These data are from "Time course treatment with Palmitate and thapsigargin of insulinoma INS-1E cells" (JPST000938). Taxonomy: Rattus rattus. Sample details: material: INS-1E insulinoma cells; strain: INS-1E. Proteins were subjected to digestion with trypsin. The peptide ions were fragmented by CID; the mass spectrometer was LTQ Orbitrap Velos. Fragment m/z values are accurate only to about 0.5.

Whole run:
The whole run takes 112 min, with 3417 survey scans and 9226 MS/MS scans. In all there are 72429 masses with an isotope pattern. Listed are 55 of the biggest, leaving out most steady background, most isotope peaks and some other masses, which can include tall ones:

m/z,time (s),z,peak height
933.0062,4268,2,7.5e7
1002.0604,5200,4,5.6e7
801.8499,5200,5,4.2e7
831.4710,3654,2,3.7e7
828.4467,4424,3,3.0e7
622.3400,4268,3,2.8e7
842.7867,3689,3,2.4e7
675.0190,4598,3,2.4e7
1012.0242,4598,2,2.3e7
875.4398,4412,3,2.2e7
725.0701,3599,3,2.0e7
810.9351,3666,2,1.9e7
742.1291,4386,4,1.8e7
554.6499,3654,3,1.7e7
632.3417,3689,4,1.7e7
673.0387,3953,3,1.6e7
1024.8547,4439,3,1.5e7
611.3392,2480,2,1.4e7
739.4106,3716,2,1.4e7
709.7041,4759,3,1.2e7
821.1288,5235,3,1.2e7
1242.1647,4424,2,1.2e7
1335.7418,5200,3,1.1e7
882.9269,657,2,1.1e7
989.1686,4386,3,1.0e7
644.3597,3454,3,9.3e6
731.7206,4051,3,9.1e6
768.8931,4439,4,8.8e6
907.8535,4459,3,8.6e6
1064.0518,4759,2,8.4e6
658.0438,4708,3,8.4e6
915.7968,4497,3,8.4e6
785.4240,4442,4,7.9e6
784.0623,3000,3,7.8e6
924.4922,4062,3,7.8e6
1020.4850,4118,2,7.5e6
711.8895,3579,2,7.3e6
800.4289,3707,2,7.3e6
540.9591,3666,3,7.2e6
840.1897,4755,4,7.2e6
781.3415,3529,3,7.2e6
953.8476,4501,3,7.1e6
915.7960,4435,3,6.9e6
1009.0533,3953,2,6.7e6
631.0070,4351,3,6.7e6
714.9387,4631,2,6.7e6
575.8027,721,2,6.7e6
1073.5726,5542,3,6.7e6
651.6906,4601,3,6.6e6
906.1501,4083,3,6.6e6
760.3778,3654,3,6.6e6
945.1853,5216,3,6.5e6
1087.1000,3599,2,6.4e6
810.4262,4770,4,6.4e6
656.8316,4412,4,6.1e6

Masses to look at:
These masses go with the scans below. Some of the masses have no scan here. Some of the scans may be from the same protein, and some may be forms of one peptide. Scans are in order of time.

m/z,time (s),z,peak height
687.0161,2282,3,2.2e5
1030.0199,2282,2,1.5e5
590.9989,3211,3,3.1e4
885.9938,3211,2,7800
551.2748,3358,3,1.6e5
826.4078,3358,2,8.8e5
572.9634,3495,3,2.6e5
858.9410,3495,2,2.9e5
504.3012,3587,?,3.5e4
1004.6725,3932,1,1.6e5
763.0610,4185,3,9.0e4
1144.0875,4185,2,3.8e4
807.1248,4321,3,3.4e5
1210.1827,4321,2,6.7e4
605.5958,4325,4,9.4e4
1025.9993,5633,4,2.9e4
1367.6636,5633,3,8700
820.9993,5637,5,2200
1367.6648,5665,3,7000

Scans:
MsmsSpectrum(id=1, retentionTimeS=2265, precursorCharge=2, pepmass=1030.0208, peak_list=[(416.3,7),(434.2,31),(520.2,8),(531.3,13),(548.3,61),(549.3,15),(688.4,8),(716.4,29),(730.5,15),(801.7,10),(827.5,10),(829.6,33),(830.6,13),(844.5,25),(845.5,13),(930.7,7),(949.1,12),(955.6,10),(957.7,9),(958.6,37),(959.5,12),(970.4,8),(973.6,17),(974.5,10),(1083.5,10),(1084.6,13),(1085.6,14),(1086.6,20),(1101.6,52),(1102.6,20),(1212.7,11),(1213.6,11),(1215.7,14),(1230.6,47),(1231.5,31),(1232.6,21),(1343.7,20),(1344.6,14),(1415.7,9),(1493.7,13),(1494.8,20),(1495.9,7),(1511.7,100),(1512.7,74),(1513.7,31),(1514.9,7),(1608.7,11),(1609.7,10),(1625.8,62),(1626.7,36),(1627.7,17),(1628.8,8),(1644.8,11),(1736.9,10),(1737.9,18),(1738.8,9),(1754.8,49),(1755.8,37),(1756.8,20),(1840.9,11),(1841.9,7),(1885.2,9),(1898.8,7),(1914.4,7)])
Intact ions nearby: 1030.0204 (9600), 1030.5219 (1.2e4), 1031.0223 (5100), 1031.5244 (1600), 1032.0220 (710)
Labelled peaks:
y3	416.3
b1	434.2
a2	520.2
b2-NH3	531.3
b2	548.3
b2 isotope	549.3
a4	688.4
b4	716.4
y6	730.5
y7-NH3	827.5
b5	829.6
b5 isotope	830.6
y7	844.5
y7 isotope	845.5
a6	930.7
b6	958.6
b6 isotope	959.5
y8	973.6
y8 isotope	974.5
y9-H2O	1083.5
y9-NH3	1084.6
b7	1086.6
y9	1101.6
y9 isotope	1102.6
y10-NH3	1213.6
b8	1215.7
y10	1230.6
y10 isotope	1231.5
y11	1343.7
y11 isotope	1344.6
y13-H2O	1493.7
y13-NH3	1494.8
y13-NH3 isotope	1495.9
y13	1511.7
y13 isotope	1512.7
y14	1625.8
y14 isotope	1626.7
Peptide call: [+304.2054]-ENPALEQENGQEQLR, 0.99

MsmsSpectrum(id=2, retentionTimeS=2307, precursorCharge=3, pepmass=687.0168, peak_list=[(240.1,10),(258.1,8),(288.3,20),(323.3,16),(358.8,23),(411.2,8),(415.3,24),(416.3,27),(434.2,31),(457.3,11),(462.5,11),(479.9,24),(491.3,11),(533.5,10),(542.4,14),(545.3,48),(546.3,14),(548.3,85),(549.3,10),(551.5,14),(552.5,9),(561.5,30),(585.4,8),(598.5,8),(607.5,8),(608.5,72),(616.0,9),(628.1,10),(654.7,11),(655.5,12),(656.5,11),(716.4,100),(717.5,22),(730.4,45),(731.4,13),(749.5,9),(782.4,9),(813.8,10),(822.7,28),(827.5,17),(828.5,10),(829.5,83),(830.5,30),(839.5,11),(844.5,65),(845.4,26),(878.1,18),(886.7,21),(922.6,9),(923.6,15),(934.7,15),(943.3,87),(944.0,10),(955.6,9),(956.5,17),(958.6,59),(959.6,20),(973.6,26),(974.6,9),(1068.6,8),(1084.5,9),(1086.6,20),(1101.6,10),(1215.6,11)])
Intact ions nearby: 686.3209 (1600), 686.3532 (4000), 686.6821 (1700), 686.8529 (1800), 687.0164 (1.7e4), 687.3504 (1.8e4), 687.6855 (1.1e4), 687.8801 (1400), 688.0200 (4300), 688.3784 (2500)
Same neutral mass as scan 1, in a different charge state. The peaks in common include scan 1's b6, b7, b8, y3, y6, y7, y8 and y9.
Labelled peaks:
y2	288.3
y3	416.3
b1	434.2
y9-H2O++	542.4
y4	545.3
y4 isotope	546.3
b2	548.3
b2 isotope	549.3
y9++	551.5
b8++	608.5
y10++	616.0
b4	716.4
b4 isotope	717.5
y6	730.4
y6 isotope	731.4
y14++ or b12-H2O++	813.8
b12++	822.7
y7-NH3	827.5
y7-NH3 isotope	828.5
b5	829.5
b5 isotope	830.5
y7	844.5
y7 isotope	845.4
b13++	886.7
b14++	943.3
y8-NH3	956.5
b6	958.6
b6 isotope	959.6
y8	973.6
y8 isotope	974.6
b7-H2O	1068.6
y9-NH3	1084.5
b7	1086.6
y9	1101.6
b8	1215.6
Peptide call: [+304.2054]-ENPALEQENGQEQLR, 0.99

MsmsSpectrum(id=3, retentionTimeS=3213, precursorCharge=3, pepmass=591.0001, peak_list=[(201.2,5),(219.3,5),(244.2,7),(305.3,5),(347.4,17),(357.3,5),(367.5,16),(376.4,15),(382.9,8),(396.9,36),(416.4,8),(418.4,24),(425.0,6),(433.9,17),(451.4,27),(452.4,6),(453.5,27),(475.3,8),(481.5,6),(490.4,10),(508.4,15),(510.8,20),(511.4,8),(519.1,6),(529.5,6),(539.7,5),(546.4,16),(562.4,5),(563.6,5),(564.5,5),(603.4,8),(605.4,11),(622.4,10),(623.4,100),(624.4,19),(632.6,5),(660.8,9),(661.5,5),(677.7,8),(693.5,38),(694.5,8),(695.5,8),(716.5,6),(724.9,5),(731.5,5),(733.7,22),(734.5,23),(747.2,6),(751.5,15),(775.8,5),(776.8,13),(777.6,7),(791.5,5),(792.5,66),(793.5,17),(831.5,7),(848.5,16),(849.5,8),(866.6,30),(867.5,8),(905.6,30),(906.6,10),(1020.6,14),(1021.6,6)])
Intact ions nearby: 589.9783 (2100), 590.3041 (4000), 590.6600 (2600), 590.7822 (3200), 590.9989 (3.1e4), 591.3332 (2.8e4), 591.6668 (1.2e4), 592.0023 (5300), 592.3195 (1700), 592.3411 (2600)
Labelled peaks:
y4++	376.4
b5++	396.9
b1	418.4
y5++	433.9
y1	451.4
y1 isotope	452.4
b6++	453.5
b2	475.3
y6++ or y2-H2O	490.4
y2	508.4
b7++	510.8
b3	546.4
y3-H2O	605.4
y3	623.4
y3 isotope	624.4
b9++	632.6
b10++	660.8
y10++	677.7
b4	693.5
b4 isotope	694.5
y4-NH3	734.5
y4	751.5
b5	792.5
b5 isotope	793.5
y5-H2O	848.5
y5-H2O isotope	849.5
y5	866.6
y5 isotope	867.5
b6	905.6
b6 isotope	906.6
b7	1020.6
b7 isotope	1021.6
Peptide call: [+304.2054]-LGAM[+15.9949]VLDQN[+0.9840]GK[+304.2054], 0.99

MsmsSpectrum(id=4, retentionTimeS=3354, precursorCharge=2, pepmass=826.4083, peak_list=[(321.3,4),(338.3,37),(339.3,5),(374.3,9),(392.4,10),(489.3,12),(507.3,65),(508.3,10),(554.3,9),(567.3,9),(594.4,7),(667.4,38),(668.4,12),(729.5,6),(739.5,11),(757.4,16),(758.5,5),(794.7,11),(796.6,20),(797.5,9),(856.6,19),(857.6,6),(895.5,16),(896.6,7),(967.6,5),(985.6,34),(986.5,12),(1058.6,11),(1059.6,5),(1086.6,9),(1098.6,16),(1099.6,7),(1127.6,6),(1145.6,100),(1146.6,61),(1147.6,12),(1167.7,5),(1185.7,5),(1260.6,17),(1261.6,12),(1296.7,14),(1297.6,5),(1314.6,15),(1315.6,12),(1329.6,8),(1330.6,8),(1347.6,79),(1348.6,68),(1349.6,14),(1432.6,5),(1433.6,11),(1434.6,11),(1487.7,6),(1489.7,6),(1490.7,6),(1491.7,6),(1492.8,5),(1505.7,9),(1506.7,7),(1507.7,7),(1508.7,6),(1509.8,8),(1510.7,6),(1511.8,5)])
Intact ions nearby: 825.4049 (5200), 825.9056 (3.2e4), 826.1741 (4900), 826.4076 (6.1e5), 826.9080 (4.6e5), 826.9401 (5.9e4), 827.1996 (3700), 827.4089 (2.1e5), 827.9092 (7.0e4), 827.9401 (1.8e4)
Labelled peaks:
y2-NH3	321.3
y2	338.3
b1	392.4
b2-H2O	489.3
b2	507.3
b2 isotope	508.3
y4	554.3
b3	594.4
y5	667.4
y5 isotope	668.4
a4	729.5
b4-H2O	739.5
b4	757.4
b4 isotope	758.5
y6	796.6
y6 isotope	797.5
b5	856.6
b5 isotope	857.6
y7	895.5
y7 isotope	896.6
b6-H2O	967.6
b6	985.6
b6 isotope	986.5
y8	1058.6
y8 isotope	1059.6
b7	1098.6
b7 isotope	1099.6
y9-H2O	1127.6
y9	1145.6
y9 isotope	1146.6
b8-H2O	1167.7
b8	1185.7
y10	1260.6
y10 isotope	1261.6
b9-H2O	1296.7
b9-H2O isotope	1297.6
b9	1314.6
b9 isotope	1315.6
Peptide call: [+304.2054]-SDSYVELSEYR, 0.99

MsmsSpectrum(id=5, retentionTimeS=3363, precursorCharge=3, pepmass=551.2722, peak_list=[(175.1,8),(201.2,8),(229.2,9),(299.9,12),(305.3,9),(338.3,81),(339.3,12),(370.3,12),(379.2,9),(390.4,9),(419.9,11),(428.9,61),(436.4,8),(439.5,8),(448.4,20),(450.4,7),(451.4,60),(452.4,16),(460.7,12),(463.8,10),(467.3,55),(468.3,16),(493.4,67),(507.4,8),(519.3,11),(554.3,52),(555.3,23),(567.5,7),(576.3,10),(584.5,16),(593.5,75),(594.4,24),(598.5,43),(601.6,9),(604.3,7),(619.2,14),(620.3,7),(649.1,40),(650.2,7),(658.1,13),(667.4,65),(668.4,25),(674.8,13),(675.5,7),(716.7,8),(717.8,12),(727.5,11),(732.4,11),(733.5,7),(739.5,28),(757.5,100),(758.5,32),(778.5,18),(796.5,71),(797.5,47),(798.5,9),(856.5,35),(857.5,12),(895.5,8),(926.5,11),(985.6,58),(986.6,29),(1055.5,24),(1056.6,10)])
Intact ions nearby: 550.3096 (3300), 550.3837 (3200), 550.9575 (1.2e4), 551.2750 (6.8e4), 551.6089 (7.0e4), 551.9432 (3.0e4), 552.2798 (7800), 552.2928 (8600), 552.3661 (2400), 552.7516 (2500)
Same neutral mass as scan 4, in a different charge state and at about the same time. Recurring here: scan 4's b4, b5, b6, y2, y4, y5, y6 and y7.
Labelled peaks:
y1	175.1
y2	338.3
b5-H2O++	419.9
b5++	428.9
y7-H2O++	439.5
y7++	448.4
y3	467.3
y3 isotope	468.3
b6++	493.4
b2	507.4
y4	554.3
y4 isotope	555.3
b3-H2O	576.3
b8-H2O++	584.5
b8++	593.5
b9-H2O++	649.1
b9++	658.1
y5	667.4
y5 isotope	668.4
b10++ or b4-H2O	739.5
b4	757.5
b4 isotope	758.5
y6-H2O	778.5
y6	796.5
y6 isotope	797.5
b5	856.5
b5 isotope	857.5
y7	895.5
b6	985.6
b6 isotope	986.6
Peptide call: [+304.2054]-SDSYVELSEYR, 0.99

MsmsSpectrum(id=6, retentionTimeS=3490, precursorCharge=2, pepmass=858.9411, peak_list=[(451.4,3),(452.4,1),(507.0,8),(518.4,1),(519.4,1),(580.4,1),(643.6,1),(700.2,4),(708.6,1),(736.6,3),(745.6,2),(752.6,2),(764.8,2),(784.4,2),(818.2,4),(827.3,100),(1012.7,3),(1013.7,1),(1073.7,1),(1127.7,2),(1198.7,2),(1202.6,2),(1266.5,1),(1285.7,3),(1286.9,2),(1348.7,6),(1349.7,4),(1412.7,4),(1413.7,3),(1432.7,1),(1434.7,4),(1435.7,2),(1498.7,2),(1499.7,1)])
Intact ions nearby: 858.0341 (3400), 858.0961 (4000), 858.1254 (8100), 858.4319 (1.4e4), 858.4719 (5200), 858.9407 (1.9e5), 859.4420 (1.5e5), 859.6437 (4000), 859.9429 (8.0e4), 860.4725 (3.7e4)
Labelled peaks:
y1	451.4
y1 isotope	452.4
y5++	507.0
y2	580.4
y9++	700.2
y3	736.6
y5	1012.7
y5 isotope	1013.7
y6	1127.7
y8	1285.7
y8 isotope	1286.9
Peptide call: [+42.0106]-M[+15.9949]ELSADYLREK[+304.2054], 0.90

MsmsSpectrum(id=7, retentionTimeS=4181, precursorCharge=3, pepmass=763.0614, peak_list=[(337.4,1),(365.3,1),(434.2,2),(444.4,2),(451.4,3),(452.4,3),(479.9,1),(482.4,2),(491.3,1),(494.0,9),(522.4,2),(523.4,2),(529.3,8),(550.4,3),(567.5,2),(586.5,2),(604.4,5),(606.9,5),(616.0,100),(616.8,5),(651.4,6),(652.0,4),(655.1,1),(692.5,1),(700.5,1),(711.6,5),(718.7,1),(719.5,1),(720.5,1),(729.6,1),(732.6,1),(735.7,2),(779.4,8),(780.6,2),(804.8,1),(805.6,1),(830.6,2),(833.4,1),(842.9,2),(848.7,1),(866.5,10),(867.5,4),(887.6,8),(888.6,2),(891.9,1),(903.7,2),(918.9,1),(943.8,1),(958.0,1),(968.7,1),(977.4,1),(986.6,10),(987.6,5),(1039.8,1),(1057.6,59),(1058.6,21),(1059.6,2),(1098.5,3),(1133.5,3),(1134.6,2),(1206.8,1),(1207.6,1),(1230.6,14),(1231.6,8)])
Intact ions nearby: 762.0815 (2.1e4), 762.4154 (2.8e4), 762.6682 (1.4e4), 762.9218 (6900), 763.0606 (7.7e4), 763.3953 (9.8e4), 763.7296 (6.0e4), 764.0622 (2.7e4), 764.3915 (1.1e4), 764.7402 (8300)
Labelled peaks:
b7++	494.0
b3	604.4
y11-H2O++	606.9
y11++	616.0
y12++	651.4
b12++	711.6
y6	779.4
y6 isotope	780.6
y7	866.5
y7 isotope	867.5
b6	887.6
b6 isotope	888.6
b16++	903.7
b7	986.6
b7 isotope	987.6
b8	1057.6
b8 isotope	1058.6
y10	1133.5
y10 isotope	1134.6
y11	1230.6
y11 isotope	1231.6
Peptide call: [+304.2054]-ADLPEGVAPPGLSPAEFC[+57.0215]R, 0.99

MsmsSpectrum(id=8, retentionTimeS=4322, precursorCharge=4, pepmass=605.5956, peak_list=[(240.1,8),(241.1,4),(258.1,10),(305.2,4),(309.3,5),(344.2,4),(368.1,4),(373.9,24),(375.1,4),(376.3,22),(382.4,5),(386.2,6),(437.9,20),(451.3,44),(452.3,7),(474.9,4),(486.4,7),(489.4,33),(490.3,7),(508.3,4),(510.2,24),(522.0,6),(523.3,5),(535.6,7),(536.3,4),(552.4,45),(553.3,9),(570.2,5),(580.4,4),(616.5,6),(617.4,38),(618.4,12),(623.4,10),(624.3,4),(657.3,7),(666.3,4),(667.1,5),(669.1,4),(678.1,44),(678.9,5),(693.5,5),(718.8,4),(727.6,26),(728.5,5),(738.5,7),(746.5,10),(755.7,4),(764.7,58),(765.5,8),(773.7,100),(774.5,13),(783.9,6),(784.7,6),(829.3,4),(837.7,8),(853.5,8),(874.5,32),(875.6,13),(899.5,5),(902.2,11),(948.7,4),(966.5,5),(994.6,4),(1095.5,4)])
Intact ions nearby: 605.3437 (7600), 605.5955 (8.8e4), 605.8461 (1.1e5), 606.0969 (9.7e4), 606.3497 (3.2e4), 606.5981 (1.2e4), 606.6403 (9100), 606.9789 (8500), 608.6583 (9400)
Labelled peaks:
b4++	373.9
b1	376.3
b5++	437.9
y1	451.3
y1 isotope	452.3
b2	489.4
b2 isotope	490.3
y2	552.4
y2 isotope	553.3
b3	617.4
b3 isotope	618.4
y3	623.4
y3 isotope	624.3
b10++	678.1
b11++	727.6
y4	738.5
b4	746.5
y12-H2O++	764.7
y12++	773.7
y13++	837.7
y5	853.5
b5	874.5
b5 isotope	875.6
y14++	902.2
y6	966.5
Peptide call: [+304.2054]-ALQEQPVVNAVIDDATK[+304.2054], 0.99

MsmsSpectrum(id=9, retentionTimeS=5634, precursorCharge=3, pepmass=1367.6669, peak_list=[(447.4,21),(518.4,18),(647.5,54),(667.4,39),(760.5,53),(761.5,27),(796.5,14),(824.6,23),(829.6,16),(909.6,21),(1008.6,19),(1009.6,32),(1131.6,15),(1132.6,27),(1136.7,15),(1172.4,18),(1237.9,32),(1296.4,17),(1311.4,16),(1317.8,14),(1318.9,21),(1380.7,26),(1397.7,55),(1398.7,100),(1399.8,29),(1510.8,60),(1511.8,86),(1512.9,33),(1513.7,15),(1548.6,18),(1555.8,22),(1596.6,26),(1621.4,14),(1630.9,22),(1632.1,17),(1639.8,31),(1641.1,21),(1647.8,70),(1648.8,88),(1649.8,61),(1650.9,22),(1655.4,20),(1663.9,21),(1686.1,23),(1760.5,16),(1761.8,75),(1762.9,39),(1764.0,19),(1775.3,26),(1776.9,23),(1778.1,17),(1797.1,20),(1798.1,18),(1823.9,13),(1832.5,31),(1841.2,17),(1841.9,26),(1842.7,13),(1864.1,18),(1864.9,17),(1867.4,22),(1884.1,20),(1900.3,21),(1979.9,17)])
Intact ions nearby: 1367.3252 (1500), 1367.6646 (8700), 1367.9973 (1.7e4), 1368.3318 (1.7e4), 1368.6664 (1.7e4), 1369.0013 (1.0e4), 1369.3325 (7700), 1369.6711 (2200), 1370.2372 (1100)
Labelled peaks:
b2	447.4
b3	518.4
b4	647.5
y5	667.4
b5	760.5
b5 isotope	761.5
y6	796.5
y13++	824.6
b6-H2O	829.6
y7	909.6
y8	1008.6
y18++	1131.6
y9	1136.7
b21++	1296.4
y21++	1317.8
b11	1380.7
y11	1397.7
y12	1510.8
b26++ or b13	1596.6
y13-NH3	1630.9
y13	1647.8
y13 isotope	1648.8
Peptide call: [+304.2054]-AAAEISM[+15.9949]GTEVSEEDIC[+57.0215]NILHLC[+57.0215]TQVIEISEYR, 0.99

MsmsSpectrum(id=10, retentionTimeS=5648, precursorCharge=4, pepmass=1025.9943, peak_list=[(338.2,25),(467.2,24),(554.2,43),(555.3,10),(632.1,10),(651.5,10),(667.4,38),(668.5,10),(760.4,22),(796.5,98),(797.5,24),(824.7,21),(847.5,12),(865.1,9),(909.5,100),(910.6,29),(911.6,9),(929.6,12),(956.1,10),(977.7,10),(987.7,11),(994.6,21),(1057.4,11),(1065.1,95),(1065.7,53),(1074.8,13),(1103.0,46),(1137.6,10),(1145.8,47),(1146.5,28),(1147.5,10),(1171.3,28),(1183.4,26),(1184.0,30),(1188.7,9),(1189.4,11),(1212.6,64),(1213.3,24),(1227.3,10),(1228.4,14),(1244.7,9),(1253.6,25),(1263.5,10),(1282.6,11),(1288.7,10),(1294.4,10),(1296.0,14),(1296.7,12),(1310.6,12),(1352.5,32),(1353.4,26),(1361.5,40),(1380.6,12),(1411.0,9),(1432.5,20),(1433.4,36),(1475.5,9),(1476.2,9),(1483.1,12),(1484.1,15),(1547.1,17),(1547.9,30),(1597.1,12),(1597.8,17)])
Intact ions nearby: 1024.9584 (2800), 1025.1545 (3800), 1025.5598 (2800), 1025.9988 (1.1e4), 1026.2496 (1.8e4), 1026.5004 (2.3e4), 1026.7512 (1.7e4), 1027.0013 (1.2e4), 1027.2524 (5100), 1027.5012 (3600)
Same neutral mass as scan 9, at another charge and at about the same time. The peaks in common include scan 9's b5, b21++, y5, y6, y7 and y13++.
Labelled peaks:
y2	338.2
y3	467.2
y4	554.2
y4 isotope	555.3
y5	667.4
y5 isotope	668.5
b5	760.4
y6	796.5
y6 isotope	797.5
y13++	824.7
b6	847.5
y7	909.5
y7 isotope	910.6
b16++	977.7
b7 or y16++	994.6
b17++	1057.4
y17-H2O++	1065.7
y17++	1074.8
b19++	1171.3
y19++	1188.7
b21++	1296.0
b22++	1352.5
y22++	1361.5
b11 or y11-NH3	1380.6
y23++	1411.0
y24++	1475.5
b24++	1483.1
b26++	1597.1
Peptide call: [+304.2054]-AAAEISM[+15.9949]GTEVSEEDIC[+57.0215]NILHLC[+57.0215]TQVIEISEYR, 0.99

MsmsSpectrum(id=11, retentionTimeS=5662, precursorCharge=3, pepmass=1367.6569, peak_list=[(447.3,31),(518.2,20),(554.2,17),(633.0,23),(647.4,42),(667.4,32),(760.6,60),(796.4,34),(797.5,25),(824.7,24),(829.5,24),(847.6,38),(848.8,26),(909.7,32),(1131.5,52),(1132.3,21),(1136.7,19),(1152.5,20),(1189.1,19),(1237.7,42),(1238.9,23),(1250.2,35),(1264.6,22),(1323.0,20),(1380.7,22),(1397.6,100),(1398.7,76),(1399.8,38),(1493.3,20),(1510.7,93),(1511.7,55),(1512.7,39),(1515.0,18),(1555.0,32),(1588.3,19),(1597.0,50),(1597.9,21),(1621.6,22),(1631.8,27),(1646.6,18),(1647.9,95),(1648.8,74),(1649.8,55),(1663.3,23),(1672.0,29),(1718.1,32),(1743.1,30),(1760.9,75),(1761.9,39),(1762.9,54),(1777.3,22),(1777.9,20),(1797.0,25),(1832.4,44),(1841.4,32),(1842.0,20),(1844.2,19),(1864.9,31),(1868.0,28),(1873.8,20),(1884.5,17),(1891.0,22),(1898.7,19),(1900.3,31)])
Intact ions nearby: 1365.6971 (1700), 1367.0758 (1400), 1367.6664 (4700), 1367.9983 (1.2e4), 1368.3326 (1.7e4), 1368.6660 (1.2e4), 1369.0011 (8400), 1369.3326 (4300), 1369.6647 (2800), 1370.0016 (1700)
Same neutral mass as scan 10, in a different charge state and at about the same time. Recurring here: that scan's b5, b6, y4, y5, y6, y7 and y13++.
Labelled peaks:
b2	447.3
b3	518.2
y4	554.2
b4	647.4
y5	667.4
b5	760.6
y6	796.4
y13++	824.7
b6-H2O	829.5
b6	847.6
b6 isotope	848.8
y7	909.7
y18++	1131.5
y9	1136.7
b9 or y29+++	1152.5
y10	1237.7
b11	1380.7
y11	1397.6
y11 isotope	1398.7
y12	1510.7
y12 isotope	1511.7
b26++ or b13	1597.0
y13	1647.9
y13 isotope	1648.8
b28++	1718.1
y14	1760.9
y14 isotope	1761.9
Peptide call: [+304.2054]-AAAEISM[+15.9949]GTEVSEEDIC[+57.0215]NILHLC[+57.0215]TQVIEISEYR, 0.99

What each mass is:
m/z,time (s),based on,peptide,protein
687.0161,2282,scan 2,[+304.2054]-ENPALEQENGQEQLR,Gprin3
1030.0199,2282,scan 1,[+304.2054]-ENPALEQENGQEQLR,Gprin3
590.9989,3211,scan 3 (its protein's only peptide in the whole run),[+304.2054]-LGAM[+15.9949]VLDQN[+0.9840]GK[+304.2054],Magi3 (rests on one peptide)
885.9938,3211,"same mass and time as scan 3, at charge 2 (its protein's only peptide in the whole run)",[+304.2054]-LGAM[+15.9949]VLDQN[+0.9840]GK[+304.2054],Magi3 (rests on one peptide)
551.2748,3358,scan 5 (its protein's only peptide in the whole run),[+304.2054]-SDSYVELSEYR,Ncbp2 (rests on one peptide)
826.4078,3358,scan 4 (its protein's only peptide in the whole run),[+304.2054]-SDSYVELSEYR,Ncbp2 (rests on one peptide)
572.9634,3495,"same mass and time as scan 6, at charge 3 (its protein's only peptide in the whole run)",[+42.0106]-M[+15.9949]ELSADYLREK[+304.2054],Bola2 (rests on one peptide)
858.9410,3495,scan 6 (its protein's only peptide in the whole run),[+42.0106]-M[+15.9949]ELSADYLREK[+304.2054],Bola2 (rests on one peptide)
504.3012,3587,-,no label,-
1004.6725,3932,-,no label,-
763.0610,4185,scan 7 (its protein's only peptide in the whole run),[+304.2054]-ADLPEGVAPPGLSPAEFC[+57.0215]R,Rhot2 (rests on one peptide)
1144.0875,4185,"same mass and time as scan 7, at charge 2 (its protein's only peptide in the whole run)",[+304.2054]-ADLPEGVAPPGLSPAEFC[+57.0215]R,Rhot2 (rests on one peptide)
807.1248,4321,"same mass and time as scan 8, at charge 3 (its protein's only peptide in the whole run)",[+304.2054]-ALQEQPVVNAVIDDATK[+304.2054],Dlst (rests on one peptide)
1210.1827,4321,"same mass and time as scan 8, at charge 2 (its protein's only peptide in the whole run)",[+304.2054]-ALQEQPVVNAVIDDATK[+304.2054],Dlst (rests on one peptide)
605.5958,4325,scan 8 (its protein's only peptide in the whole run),[+304.2054]-ALQEQPVVNAVIDDATK[+304.2054],Dlst (rests on one peptide)
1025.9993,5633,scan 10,[+304.2054]-AAAEISM[+15.9949]GTEVSEEDIC[+57.0215]NILHLC[+57.0215]TQVIEISEYR,Nop58
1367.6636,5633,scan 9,[+304.2054]-AAAEISM[+15.9949]GTEVSEEDIC[+57.0215]NILHLC[+57.0215]TQVIEISEYR,Nop58
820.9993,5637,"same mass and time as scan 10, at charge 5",[+304.2054]-AAAEISM[+15.9949]GTEVSEEDIC[+57.0215]NILHLC[+57.0215]TQVIEISEYR,Nop58
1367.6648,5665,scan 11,[+304.2054]-AAAEISM[+15.9949]GTEVSEEDIC[+57.0215]NILHLC[+57.0215]TQVIEISEYR,Nop58